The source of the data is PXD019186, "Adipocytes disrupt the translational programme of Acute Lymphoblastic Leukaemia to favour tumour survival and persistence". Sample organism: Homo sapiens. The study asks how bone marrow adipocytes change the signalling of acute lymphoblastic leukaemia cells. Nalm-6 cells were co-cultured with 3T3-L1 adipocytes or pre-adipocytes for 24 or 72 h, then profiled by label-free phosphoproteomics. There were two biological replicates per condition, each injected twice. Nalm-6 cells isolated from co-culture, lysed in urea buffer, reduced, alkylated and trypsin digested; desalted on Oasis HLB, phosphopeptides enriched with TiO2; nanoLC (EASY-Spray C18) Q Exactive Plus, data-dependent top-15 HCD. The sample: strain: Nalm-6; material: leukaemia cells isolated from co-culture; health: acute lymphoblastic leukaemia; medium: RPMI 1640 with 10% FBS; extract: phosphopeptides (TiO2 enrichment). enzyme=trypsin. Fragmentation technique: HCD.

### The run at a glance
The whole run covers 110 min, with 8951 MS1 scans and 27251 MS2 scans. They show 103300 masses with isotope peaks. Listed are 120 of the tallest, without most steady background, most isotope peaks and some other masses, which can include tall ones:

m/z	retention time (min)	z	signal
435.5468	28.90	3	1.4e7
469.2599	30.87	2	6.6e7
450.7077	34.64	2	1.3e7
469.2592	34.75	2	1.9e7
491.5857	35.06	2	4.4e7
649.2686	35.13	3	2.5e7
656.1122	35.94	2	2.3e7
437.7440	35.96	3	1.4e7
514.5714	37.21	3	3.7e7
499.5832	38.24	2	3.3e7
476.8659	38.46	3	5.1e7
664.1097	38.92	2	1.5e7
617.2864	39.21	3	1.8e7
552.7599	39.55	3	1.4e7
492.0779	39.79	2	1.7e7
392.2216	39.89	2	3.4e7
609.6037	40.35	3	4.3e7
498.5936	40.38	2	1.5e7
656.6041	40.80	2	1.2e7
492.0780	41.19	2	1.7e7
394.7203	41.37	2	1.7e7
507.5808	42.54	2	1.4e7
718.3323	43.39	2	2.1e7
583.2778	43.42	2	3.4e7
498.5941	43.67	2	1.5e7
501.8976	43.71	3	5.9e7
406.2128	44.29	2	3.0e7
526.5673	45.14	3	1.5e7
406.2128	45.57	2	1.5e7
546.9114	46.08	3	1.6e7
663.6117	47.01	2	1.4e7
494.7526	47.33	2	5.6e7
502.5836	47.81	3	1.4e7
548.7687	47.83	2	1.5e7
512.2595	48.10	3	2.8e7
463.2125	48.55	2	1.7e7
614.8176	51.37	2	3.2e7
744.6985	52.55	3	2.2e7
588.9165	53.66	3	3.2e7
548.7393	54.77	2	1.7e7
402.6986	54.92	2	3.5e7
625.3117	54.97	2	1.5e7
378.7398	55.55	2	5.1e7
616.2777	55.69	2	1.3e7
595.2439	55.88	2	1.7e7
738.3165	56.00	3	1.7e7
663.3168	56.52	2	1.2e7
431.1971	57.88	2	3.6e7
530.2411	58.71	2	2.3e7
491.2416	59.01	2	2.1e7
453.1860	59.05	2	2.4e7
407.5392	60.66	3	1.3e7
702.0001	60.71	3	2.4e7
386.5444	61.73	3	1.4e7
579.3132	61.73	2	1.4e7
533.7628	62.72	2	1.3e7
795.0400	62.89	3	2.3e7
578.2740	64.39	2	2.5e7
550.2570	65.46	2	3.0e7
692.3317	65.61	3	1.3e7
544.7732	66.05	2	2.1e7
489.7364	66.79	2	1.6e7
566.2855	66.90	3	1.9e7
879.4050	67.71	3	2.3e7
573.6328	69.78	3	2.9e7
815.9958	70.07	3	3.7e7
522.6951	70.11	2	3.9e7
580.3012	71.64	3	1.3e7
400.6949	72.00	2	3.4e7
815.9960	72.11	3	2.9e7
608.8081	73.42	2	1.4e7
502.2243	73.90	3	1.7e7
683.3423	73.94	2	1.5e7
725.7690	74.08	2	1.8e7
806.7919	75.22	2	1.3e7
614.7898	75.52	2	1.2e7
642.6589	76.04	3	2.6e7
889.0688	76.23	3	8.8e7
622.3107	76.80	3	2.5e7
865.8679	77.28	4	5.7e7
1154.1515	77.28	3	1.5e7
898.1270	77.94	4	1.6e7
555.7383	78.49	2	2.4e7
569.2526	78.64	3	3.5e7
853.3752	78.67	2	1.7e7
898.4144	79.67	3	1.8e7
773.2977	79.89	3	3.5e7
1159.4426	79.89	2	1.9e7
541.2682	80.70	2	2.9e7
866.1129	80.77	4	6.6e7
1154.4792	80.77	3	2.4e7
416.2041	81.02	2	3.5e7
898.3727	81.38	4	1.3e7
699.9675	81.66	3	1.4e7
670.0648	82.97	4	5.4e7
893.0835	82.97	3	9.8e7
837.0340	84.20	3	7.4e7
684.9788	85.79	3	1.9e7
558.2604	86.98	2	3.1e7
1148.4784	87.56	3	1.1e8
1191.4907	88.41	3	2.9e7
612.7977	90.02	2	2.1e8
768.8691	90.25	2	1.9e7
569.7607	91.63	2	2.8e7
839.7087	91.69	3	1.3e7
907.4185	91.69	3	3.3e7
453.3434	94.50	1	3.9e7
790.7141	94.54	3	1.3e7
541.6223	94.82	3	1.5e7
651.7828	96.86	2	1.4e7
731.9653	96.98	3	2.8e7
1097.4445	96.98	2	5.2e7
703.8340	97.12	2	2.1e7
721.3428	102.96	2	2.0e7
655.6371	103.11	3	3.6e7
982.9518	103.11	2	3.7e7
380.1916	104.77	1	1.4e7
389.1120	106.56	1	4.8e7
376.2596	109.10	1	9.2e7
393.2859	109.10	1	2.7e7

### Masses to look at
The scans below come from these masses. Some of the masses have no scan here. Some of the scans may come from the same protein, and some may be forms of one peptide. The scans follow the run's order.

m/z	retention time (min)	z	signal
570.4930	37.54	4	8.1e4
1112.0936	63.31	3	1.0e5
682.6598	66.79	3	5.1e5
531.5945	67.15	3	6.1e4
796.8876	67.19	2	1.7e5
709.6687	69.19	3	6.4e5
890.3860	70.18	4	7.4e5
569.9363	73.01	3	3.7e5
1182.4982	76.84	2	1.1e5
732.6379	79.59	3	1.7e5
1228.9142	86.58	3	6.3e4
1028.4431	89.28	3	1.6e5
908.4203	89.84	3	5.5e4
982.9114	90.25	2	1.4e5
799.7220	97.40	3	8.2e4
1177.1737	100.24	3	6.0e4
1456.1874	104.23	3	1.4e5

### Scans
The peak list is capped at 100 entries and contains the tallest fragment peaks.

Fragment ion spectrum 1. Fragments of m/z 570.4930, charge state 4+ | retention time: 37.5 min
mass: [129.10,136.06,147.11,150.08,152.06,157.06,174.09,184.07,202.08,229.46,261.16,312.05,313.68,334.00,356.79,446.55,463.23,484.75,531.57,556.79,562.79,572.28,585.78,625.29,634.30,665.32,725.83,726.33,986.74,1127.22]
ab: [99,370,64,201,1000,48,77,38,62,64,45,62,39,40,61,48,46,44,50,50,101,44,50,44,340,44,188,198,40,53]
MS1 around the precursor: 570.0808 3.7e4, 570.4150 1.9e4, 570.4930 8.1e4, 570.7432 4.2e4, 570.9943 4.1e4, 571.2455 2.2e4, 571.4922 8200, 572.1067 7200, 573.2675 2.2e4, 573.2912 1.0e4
Ranking:
1. NSGSSQGLGGS[+79.9663]PGSHSHTTMANK (likely)
2. NSGSSQGLGGSPGS[+79.9663]HSHTTMANK (long shot)
Fragment annotation for the leading candidate: 129.10 y1-H2O, 147.11 y1, 174.09 a2, 184.07 b2-H2O, 202.08 b2, 261.16 y2, 463.23 y4, 585.78 y11(2+), 625.29 y12-H2O(2+), 634.30 y12(2+), 665.32 y6, 725.83 y15-H3PO4(2+), 726.33 y15-H3PO4(2+)+i

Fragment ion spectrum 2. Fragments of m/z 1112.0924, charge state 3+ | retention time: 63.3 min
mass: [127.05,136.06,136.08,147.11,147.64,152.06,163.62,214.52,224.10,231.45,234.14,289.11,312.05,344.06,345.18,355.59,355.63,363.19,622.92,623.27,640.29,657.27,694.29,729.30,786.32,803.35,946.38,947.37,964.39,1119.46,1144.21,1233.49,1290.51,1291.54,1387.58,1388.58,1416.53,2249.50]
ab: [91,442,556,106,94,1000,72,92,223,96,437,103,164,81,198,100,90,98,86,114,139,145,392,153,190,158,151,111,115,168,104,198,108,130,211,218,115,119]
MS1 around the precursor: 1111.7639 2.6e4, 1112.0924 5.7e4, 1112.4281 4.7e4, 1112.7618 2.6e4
Ranking:
1. GYNHGQGSYSYSNSYNS[+79.9663]PGGGGGSDYNYESK isolated at M+1 (long shot)
2. GYNHGQGSYSYSNS[+79.9663]YNSPGGGGGSDYNYESK isolated at M+1 (long shot)
3. GYNHGQGSYSYS[+79.9663]NSYNSPGGGGGSDYNYESK isolated at M+1 (long shot)
4. GYNHGQGSYS[+79.9663]YSNSYNSPGGGGGSDYNYESK isolated at M+1 (long shot)
Fragment annotation for the leading candidate: 136.08 imm Y, 147.11 y1, 234.14 y2, 289.11 int SNS, 345.18 y3-H2O, 363.19 y3, 623.27 y5-NH3, 640.29 y5, 657.27 b6, 694.29 y14(2+), 786.32 y6-NH3, 803.35 y6, 946.38 b9-H2O, 947.37 b9-NH3, 964.39 b9, 1119.46 y10, 1233.49 y12, 1387.58 y14, 1388.58 y14+i

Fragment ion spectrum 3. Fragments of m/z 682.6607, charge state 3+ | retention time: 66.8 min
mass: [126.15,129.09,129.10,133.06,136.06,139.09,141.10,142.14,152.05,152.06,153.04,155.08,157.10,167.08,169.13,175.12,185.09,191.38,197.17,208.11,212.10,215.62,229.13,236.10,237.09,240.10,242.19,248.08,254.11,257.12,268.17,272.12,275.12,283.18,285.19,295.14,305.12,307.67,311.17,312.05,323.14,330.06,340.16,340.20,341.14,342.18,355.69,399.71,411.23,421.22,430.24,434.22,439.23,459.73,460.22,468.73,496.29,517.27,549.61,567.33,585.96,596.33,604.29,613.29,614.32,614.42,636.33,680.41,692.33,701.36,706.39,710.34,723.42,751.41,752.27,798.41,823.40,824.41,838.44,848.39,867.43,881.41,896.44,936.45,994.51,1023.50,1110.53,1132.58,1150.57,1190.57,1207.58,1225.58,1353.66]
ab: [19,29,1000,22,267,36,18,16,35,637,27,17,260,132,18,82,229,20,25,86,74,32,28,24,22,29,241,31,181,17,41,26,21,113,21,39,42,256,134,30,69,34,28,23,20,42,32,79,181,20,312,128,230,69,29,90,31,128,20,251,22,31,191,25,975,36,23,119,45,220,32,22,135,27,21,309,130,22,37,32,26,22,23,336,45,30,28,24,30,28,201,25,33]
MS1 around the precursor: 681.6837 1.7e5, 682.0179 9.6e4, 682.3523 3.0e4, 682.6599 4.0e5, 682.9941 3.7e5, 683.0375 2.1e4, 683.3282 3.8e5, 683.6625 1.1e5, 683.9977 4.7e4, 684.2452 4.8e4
Ranking:
1. KIRLDT[+79.9663]ETEGVPS[+79.9663]TAIR (toss-up)
2. KIRLDT[+79.9663]ET[+79.9663]EGVPSTAIR (long shot)
3. KIRLDT[+79.9663]ETEGVPST[+79.9663]AIR (long shot)
Fragment annotation for the leading candidate: 175.12 y1, 242.19 b2, 459.73 b7-H2O(2+), 460.22 b7-NH3(2+), 468.73 b7(2+), 710.34 b12(2+), 823.40 y7, 936.45 b7, 1110.53 y10

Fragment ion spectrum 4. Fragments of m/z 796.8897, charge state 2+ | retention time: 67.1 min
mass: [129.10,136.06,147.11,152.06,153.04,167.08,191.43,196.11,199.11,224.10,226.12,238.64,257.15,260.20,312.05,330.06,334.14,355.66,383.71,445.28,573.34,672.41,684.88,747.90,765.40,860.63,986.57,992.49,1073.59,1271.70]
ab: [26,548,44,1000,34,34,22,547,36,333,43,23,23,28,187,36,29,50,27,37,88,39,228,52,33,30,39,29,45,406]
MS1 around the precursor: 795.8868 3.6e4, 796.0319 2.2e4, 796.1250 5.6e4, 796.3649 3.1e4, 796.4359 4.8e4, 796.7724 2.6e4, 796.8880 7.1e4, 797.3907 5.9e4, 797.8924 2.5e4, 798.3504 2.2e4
Ranking:
1. GS[+79.9663]PPTSSNIVQGQIK (near certain)
Fragment annotation: 129.10 y1-H2O, 147.11 y1, 224.10 b3-H3PO4, 260.20 y2, 445.28 y4, 573.34 y5, 672.41 y6, 684.88 y13(2+), 747.90 precursor-H3PO4(2+), 986.57 y9, 1073.59 y10, 1271.70 y12

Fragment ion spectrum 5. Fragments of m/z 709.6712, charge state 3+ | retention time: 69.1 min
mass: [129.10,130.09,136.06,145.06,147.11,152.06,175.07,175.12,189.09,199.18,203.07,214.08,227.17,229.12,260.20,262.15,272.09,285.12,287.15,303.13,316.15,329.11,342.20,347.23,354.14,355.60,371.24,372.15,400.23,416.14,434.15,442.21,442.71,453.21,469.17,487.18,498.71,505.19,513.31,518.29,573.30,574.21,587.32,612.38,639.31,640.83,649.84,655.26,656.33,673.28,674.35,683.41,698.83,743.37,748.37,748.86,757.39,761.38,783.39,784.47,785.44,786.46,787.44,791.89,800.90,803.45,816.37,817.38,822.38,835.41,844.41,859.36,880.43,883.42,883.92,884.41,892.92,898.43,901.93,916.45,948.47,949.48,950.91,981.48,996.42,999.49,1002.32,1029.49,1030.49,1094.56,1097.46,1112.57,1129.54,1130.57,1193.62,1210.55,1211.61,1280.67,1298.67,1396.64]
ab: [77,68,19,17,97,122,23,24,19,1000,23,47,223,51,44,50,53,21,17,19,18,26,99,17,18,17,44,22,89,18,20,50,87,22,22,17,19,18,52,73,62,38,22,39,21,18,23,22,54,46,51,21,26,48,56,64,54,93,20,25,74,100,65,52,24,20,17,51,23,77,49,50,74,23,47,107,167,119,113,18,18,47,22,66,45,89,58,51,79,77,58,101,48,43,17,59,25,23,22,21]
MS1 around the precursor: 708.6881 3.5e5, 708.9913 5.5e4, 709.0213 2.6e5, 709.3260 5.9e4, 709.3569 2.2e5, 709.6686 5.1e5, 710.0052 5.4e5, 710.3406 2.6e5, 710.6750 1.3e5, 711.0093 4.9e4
Ranking:
1. LIDSSGSASVLTHSSS[+79.9663]GNSLK (likely)
2. LIDSSGSASVLTHSS[+79.9663]SGNSLK (long shot)
3. LIDSSGSASVLTHS[+79.9663]SSGNSLK (long shot)
Fragment annotation for the leading candidate: 129.10 y1-H2O, 130.09 y1-NH3, 145.06 int SG, 147.11 y1, 175.07 int SS, 199.18 a2, 203.07 int DS, 227.17 b2, 229.12 int ID, 260.20 y2, 303.13 int SGSA, 316.15 int IDS, 342.20 b3, 347.23 y3, 498.71 y9(2+), 518.29 y5, 587.32 y6-H3PO4, 649.84 y13-H3PO4(2+), 674.35 y7-H3PO4, 698.83 y13(2+), 757.39 y16-H3PO4(2+), 761.38 y8-H3PO4, 800.90 y17-H3PO4(2+), 844.41 y18-H3PO4(2+), 859.36 y8, 898.43 y9-H3PO4, 901.93 y19-H3PO4(2+), 950.91 y19(2+), 996.42 y9, 999.49 y10-H3PO4, 1097.46 y10, 1112.57 y11-H3PO4, 1210.55 y11, 1298.67 y13-H3PO4, 1396.64 y13

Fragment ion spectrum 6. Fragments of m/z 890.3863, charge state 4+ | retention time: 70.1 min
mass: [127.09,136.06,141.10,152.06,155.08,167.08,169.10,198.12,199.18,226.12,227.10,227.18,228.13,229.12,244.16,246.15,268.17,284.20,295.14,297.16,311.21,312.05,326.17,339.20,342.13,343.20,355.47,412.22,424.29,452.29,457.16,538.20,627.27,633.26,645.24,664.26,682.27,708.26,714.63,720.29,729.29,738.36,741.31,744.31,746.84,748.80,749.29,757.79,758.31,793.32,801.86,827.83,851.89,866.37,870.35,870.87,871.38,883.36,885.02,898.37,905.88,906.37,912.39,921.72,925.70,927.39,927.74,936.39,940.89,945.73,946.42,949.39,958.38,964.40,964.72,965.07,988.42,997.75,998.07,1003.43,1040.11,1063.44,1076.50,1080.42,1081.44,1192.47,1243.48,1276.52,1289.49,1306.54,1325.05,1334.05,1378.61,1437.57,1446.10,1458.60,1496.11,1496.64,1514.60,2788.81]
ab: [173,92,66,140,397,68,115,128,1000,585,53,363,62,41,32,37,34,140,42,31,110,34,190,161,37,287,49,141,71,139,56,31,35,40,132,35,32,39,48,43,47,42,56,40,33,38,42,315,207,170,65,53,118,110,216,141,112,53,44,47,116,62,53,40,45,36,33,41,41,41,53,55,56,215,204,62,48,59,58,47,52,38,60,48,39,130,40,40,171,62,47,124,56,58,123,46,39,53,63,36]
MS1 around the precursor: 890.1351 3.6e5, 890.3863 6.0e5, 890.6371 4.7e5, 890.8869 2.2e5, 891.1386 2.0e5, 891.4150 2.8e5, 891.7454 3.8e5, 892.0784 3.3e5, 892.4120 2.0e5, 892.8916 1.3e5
Ranking:
1. LLGPAPEDDGGHNDHSQPQASQDQDSHTLS[+79.9663]PQV isolated at M+1 (likely)
2. LLGPAPEDDGGHNDHSQPQASQDQDS[+79.9663]HTLSPQV isolated at M+1 (long shot)
3. LLGPAPEDDGGHNDHSQPQASQDQDSHT[+79.9663]LSPQV isolated at M+1 (long shot)
Fragment annotation for the leading candidate: 199.18 a2, 226.12 int GPA, 227.18 b2, 228.13 y2-H2O, 229.12 y2-NH3, 246.15 y2, 268.17 int LGP, 284.20 b3, 297.16 int PQA, 326.17 y3-NH3, 339.20 int LGPA, 342.13 int PED, 343.20 y3, 412.22 y4-H3PO4, 424.29 a5, 452.29 b5, 457.16 int PEDD, 627.27 int PQASQD, 870.87 b17(2+), 964.40 y17-H2O(2+), 1063.44 y9, 1289.49 y11-NH3, 1306.54 y11, 1334.05 y25-H3PO4(2+), 1496.11 y27-H2O(2+)

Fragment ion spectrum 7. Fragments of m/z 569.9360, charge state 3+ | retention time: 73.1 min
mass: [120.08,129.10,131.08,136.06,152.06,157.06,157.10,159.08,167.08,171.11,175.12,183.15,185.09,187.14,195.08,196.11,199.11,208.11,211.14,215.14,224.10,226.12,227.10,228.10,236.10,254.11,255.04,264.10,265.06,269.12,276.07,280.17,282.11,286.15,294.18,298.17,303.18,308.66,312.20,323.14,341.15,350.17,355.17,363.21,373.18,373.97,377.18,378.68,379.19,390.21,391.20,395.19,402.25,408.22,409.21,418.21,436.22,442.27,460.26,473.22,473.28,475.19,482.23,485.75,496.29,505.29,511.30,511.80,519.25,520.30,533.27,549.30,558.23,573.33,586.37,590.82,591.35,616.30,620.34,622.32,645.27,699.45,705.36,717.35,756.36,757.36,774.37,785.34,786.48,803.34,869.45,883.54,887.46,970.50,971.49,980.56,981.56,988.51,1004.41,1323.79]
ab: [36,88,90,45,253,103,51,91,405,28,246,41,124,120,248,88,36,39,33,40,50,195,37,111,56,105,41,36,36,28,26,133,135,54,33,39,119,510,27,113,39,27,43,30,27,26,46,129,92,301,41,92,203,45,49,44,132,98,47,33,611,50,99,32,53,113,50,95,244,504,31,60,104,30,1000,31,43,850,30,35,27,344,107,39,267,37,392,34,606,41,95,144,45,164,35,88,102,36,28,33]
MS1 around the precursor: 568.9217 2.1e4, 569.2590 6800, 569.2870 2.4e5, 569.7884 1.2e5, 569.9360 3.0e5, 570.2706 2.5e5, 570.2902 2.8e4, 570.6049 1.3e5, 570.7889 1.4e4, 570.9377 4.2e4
Ranking:
1. ASS[+79.9663]PSPLTIGTPESQR (toss-up)
2. ASSPS[+79.9663]PLTIGTPESQR (long shot)
3. ASSPSPLT[+79.9663]IGTPESQR (long shot)
Fragment annotation for the leading candidate: 131.08 a2, 159.08 b2, 175.12 y1, 228.10 b3-H3PO4, 280.17 int SPL-H2O, 286.15 y2-NH3, 298.17 int SPL, 303.18 y2, 308.66 y5(2+), 350.17 y6-H2O(2+), 373.18 y3-NH3, 378.68 y7-H2O(2+), 390.21 y3, 485.75 y9-H2O(2+), 519.25 y4, 590.82 y11-H2O(2+), 616.30 y5, 622.32 b7-H3PO4, 717.35 y6, 756.36 y7-H2O, 774.37 y7, 869.45 y8-H2O, 887.46 y8, 970.50 y9-H2O, 988.51 y9

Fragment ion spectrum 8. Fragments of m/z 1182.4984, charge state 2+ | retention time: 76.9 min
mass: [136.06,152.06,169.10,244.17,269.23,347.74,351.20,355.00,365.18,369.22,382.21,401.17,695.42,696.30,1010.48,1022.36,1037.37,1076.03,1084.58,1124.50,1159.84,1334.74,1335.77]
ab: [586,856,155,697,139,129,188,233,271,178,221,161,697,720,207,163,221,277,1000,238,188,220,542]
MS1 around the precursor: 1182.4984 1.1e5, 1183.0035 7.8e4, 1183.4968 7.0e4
Ranking:
1. LPASPSGSEDLSSVSSS[+79.9663]PTSS[+79.9663]PK (long shot)
2. LPASPSGSEDLSSVS[+79.9663]SSPTSS[+79.9663]PK (long shot)
Fragment annotation for the leading candidate: 244.17 y2, 351.20 b4-H2O, 369.22 b4, 696.30 y6, 1037.37 y9

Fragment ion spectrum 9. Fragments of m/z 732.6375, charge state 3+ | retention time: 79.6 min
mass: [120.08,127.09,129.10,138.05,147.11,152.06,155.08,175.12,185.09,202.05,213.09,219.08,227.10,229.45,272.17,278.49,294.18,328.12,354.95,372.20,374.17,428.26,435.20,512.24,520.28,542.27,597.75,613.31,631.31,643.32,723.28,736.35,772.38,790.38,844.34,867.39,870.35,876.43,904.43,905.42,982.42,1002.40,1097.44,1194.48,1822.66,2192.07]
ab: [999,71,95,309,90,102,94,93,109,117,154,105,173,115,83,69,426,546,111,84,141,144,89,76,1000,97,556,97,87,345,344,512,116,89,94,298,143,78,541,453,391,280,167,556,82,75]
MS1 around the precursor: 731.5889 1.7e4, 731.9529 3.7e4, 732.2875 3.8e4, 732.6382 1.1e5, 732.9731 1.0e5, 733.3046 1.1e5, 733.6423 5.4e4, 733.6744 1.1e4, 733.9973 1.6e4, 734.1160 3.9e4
Ranking:
1. RSQS[+79.9663]TTFNPDDMSEPEFK (likely)
2. RSQST[+79.9663]TFNPDDMSEPEFK (long shot)
3. RS[+79.9663]QSTTFNPDDMSEPEFK (long shot)
Fragment annotation for the leading candidate: 120.08 imm F, 129.10 y1-H2O, 147.11 y1, 185.09 int PD-CO, 213.09 int PD, 219.08 int MS, 227.10 int EP, 294.18 y2, 328.12 int PDD, 372.20 b3, 374.17 int PEF, 520.28 y4, 542.27 b5-H3PO4, 597.75 y10(2+), 631.31 y5-H2O, 643.32 b6-H3PO4, 723.28 b6-H2O, 736.35 y6, 790.38 b7-H3PO4, 867.39 y7, 870.35 b7-H2O, 904.43 b8-H3PO4, 982.42 y8, 1002.40 b8, 1097.44 y9, 1194.48 y10

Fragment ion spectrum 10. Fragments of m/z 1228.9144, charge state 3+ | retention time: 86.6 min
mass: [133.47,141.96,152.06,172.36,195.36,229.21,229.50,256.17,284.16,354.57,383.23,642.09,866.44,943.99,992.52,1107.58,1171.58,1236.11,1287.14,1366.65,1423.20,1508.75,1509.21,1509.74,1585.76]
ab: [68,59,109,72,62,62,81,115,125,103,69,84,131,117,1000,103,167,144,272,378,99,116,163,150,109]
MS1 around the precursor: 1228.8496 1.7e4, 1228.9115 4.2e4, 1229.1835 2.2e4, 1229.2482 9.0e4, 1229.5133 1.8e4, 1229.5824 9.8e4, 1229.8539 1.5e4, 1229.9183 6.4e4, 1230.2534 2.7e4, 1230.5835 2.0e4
Ranking:
1. ITS[+79.9663]VSTGNLC[+57.0215]TEEQTPPPRPEAYPIPTQTYTR (long shot)
2. ITSVS[+79.9663]TGNLC[+57.0215]TEEQTPPPRPEAYPIPTQTYTR (long shot)
3. ITSVST[+79.9663]GNLC[+57.0215]TEEQTPPPRPEAYPIPTQTYTR (long shot)
4. IT[+79.9663]SVSTGNLC[+57.0215]TEEQTPPPRPEAYPIPTQTYTR (long shot)
Fragment annotation for the leading candidate: 284.16 b3-H3PO4, 383.23 b4-H3PO4, 866.44 y7, 943.99 y16(2+), 992.52 y17(2+), 1171.58 y20(2+), 1236.11 y21(2+), 1366.65 y23(2+), 1423.20 y24(2+), 1508.75 y26(2+), 1509.21 b27(2+)

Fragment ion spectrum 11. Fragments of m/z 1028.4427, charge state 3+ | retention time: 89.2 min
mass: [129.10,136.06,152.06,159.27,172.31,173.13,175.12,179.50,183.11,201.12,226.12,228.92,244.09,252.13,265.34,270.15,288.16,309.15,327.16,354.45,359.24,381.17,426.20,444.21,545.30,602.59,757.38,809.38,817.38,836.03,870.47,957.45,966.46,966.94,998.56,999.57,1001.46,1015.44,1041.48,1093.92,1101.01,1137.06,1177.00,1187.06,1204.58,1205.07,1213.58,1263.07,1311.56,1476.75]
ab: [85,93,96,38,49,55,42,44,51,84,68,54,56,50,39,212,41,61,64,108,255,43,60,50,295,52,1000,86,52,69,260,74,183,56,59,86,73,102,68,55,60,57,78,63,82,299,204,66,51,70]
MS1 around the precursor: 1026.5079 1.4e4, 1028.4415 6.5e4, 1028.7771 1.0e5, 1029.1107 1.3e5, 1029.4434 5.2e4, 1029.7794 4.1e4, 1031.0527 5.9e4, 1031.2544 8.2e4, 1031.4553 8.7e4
Ranking:
1. LSSSSPGATVS[+79.9663]PS[+79.9663]SSDAEYDKLPDADLAR (long shot)
2. LSSSSPGATVS[+79.9663]PSS[+79.9663]SDAEYDKLPDADLAR (long shot)
3. LSSSSPGATVS[+79.9663]PSSS[+79.9663]DAEYDKLPDADLAR (long shot)
Fragment annotation for the leading candidate: 173.13 a2, 175.12 y1, 183.11 b2-H2O, 201.12 b2, 226.12 int PGA, 270.15 b3-H2O, 288.16 b3, 359.24 y3, 444.21 b5-H2O, 545.30 y5, 757.38 y7, 870.47 y8, 966.46 y18-H3PO4(2+), 998.56 y9, 1015.44 y18(2+), 1311.56 y24(2+), 1476.75 y13

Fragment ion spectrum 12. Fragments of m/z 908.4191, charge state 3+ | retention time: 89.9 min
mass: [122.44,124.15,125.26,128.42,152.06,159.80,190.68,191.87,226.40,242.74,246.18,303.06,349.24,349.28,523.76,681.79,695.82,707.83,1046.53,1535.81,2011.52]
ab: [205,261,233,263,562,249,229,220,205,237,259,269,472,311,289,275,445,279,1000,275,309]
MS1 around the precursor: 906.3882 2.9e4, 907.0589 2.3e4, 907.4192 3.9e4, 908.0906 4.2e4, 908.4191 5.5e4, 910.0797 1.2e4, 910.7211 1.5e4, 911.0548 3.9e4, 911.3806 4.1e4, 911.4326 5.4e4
Ranking: not identified

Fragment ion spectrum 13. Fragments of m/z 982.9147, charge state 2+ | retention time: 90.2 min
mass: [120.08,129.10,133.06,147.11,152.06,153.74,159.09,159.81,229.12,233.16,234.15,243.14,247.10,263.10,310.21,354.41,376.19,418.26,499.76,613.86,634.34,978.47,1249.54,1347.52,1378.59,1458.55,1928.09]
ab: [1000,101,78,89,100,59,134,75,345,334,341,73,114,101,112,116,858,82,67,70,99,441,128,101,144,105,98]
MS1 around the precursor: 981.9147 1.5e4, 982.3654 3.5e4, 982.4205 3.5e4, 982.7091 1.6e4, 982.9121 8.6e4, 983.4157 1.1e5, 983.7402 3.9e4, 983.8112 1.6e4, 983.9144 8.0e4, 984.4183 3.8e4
Ranking:
1. LDFIESDS[+79.9663]PC[+57.0215]SSEALSK (very likely)
2. LDFIES[+79.9663]DSPC[+57.0215]SSEALSK (long shot)
Fragment annotation for the leading candidate: 120.08 imm F, 129.10 y1-H2O, 147.11 y1, 229.12 b2, 234.15 y2, 243.14 int IE, 263.10 int DF, 376.19 b3, 418.26 y4, 634.34 y6, 978.47 y9, 1249.54 y12-H3PO4, 1347.52 y12, 1378.59 y13-H3PO4, 1458.55 y13-H2O

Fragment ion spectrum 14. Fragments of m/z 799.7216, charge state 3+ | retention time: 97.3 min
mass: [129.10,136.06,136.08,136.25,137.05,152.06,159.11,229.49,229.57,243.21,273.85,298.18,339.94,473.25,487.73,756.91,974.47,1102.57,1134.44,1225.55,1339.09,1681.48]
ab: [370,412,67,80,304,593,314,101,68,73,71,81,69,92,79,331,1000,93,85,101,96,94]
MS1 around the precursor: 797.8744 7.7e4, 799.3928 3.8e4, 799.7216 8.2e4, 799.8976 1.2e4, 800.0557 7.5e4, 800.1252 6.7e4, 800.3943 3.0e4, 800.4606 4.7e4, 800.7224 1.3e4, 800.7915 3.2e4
Ranking:
1. SVSTDNLS[+79.9663]PSLLKPFQEGPSGR isolated at M+1 (long shot)
2. S[+79.9663]VSTDNLSPSLLKPFQEGPSGR isolated at M+1 (long shot)
3. SVS[+79.9663]TDNLSPSLLKPFQEGPSGR isolated at M+1 (long shot)
Fragment annotation for the leading candidate: 159.11 a2, 298.18 int PSL, 473.25 y5, 487.73 y9(2+), 756.91 y14(2+), 974.47 y9, 1102.57 y10

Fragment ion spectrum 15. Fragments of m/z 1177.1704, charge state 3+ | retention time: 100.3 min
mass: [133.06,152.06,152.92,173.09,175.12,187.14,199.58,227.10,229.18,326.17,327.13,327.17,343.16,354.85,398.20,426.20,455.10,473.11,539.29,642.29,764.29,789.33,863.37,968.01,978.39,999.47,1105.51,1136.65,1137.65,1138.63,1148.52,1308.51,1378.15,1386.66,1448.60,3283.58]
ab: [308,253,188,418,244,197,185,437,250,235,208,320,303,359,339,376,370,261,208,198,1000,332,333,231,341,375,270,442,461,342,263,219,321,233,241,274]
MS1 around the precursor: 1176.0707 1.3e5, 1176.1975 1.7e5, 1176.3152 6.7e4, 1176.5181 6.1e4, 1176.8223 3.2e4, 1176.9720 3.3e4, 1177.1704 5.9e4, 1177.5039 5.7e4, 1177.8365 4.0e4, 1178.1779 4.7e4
Ranking:
1. TLPEPVGTQVSMEEIQNES[+79.9663]AC[+57.0215]GLDVGEC[+57.0215]ENR isolated at M+1 (likely)
2. T[+79.9663]LPEPVGTQVSMEEIQNESAC[+57.0215]GLDVGEC[+57.0215]ENR isolated at M+1 (long shot)
Fragment annotation for the leading candidate: 175.12 y1, 187.14 a2, 326.17 int EPV, 764.29 y6, 789.33 y14-H3PO4(2+), 863.37 y7, 978.39 y8, 1148.52 y10, 1308.51 y11, 1448.60 y13-H3PO4

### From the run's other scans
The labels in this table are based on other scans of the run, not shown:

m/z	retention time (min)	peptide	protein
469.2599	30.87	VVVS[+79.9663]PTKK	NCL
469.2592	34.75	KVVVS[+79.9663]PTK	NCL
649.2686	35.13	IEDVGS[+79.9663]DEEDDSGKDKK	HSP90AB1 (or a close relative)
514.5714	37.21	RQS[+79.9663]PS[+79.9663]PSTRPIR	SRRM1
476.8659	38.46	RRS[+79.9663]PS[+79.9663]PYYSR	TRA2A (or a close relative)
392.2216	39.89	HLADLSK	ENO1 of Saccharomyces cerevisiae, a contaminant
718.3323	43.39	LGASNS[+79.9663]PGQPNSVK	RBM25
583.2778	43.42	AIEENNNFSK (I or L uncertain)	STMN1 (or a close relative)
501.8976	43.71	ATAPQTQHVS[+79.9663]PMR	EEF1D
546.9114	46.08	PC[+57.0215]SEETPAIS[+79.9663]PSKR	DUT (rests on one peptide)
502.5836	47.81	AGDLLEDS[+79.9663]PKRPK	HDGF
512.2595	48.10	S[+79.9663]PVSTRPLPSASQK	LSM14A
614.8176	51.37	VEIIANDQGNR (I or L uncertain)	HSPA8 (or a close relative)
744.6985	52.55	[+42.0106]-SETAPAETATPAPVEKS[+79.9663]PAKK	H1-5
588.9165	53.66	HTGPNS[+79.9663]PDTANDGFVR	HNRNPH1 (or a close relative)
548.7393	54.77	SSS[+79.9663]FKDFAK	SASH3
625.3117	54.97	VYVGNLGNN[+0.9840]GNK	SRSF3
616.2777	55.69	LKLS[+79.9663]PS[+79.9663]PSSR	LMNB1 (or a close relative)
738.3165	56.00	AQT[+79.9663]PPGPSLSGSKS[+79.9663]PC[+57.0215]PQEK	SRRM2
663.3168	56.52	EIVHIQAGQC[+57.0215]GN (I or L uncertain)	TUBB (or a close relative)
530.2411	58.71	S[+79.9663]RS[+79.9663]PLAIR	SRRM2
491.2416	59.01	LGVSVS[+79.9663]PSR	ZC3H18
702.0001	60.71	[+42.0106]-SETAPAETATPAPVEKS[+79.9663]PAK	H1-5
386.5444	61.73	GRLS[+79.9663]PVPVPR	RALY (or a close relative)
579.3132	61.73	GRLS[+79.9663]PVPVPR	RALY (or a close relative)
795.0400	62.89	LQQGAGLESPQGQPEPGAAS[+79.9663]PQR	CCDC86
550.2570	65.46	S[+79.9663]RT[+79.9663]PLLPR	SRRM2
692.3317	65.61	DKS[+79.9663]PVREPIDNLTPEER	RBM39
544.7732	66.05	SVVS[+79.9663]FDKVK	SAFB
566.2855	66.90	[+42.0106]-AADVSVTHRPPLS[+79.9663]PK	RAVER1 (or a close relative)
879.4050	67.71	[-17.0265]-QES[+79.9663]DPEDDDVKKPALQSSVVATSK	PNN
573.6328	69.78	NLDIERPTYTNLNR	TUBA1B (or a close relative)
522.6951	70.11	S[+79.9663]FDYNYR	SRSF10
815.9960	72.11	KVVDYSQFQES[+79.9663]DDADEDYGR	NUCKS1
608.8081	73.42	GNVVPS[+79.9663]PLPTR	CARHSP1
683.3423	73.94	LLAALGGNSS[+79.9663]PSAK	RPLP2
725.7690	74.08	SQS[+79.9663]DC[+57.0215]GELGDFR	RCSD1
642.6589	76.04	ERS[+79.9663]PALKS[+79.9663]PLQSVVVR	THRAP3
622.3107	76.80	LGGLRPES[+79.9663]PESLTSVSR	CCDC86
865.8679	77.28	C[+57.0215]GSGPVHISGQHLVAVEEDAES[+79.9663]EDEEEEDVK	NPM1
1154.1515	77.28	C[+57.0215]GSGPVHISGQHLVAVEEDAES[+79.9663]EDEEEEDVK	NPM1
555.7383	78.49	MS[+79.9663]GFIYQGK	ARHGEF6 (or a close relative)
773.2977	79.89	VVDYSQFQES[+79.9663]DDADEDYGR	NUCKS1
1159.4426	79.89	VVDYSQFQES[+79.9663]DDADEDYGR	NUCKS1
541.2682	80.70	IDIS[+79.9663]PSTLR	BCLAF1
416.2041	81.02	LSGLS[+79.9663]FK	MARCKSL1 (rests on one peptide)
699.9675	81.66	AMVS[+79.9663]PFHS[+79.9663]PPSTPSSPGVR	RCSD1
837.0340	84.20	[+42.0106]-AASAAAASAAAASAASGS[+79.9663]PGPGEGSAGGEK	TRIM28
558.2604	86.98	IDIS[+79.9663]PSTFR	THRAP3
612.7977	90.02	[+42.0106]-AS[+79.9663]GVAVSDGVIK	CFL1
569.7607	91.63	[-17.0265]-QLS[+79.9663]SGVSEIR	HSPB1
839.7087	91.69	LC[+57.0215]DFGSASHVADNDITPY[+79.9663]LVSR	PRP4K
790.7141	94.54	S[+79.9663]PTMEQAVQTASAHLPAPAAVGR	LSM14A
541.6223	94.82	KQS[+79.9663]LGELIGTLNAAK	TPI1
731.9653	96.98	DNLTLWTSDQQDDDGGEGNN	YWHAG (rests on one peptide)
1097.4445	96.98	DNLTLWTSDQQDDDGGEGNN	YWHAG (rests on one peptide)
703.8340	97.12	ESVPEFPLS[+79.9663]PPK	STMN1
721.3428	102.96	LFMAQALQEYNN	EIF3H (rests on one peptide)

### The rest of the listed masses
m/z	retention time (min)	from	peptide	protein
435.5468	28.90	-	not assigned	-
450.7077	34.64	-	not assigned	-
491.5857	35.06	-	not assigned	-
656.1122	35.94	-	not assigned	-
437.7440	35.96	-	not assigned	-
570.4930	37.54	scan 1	NSGSSQGLGGS[+79.9663]PGSHSHTTMANK (uncertain)	SH3BP1 (or a close relative), if the peptide is right
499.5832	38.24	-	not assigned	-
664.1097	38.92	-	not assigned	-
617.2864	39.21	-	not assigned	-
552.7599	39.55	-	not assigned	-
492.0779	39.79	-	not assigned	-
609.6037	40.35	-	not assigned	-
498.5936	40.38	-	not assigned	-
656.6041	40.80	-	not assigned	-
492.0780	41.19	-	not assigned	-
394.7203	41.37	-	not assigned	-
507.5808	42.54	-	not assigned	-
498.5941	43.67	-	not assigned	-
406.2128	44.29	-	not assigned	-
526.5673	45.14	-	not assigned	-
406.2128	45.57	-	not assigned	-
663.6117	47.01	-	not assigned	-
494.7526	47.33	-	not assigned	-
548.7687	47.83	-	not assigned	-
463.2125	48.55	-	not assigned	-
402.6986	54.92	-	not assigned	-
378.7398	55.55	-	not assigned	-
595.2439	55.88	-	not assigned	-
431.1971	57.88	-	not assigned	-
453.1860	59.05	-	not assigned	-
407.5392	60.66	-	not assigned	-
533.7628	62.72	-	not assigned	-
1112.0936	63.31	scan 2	GYNHGQGSYSYSNSYNS[+79.9663]PGGGGGSDYNYESK isolated at M+1 (only a guess)	ILF3, if the peptide is right
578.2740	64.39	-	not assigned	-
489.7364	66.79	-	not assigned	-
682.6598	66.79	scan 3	KIRLDT[+79.9663]ETEGVPS[+79.9663]TAIR (only a guess)	CDK2, if the peptide is right
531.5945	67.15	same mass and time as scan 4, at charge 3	GS[+79.9663]PPTSSNIVQGQIK	WDR7
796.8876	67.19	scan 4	GS[+79.9663]PPTSSNIVQGQIK	WDR7
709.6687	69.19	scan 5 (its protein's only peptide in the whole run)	LIDSSGSASVLTHSSS[+79.9663]GNSLK (site uncertain)	OSBPL9 (rests on one peptide)
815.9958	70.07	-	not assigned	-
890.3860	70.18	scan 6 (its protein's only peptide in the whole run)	LLGPAPEDDGGHNDHSQPQASQDQDSHTLS[+79.9663]PQV isolated at M+1 (site uncertain)	ZNF592 (rests on one peptide)
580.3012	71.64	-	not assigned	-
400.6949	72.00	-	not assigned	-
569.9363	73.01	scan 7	ASS[+79.9663]PSPLTIGTPESQR (site uncertain)	DCP1A
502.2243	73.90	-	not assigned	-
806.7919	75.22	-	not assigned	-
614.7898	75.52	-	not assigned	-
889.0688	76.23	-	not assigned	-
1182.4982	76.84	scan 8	LPASPSGSEDLSSVSSS[+79.9663]PTSS[+79.9663]PK (only a guess)	KANSL3, if the peptide is right
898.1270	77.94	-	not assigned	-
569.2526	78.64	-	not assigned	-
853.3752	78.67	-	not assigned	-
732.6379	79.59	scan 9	RSQS[+79.9663]TTFNPDDMSEPEFK (site uncertain)	PPFIBP1
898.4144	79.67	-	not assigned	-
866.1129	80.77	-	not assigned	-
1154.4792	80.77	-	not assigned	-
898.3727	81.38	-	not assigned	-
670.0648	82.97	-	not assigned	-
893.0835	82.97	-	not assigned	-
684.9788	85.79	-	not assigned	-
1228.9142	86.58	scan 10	ITS[+79.9663]VSTGNLC[+57.0215]TEEQTPPPRPEAYPIPTQTYTR (site uncertain)	AFDN
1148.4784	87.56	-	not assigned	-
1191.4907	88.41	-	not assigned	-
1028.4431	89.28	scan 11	LSSSSPGATVS[+79.9663]PS[+79.9663]SSDAEYDKLPDADLAR (only a guess)	NCOA7, if the peptide is right
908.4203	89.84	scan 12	not assigned	-
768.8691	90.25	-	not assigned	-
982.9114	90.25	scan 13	LDFIESDS[+79.9663]PC[+57.0215]SSEALSK (site uncertain)	EIF4G3
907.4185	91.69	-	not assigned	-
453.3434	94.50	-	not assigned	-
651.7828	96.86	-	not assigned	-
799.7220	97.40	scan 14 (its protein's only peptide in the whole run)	SVSTDNLS[+79.9663]PSLLKPFQEGPSGR isolated at M+1 (only a guess)	ARHGAP9, if the peptide is right (rests on one peptide)
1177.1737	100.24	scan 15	TLPEPVGTQVSMEEIQNES[+79.9663]AC[+57.0215]GLDVGEC[+57.0215]ENR isolated at M+1 (site uncertain)	CIZ1
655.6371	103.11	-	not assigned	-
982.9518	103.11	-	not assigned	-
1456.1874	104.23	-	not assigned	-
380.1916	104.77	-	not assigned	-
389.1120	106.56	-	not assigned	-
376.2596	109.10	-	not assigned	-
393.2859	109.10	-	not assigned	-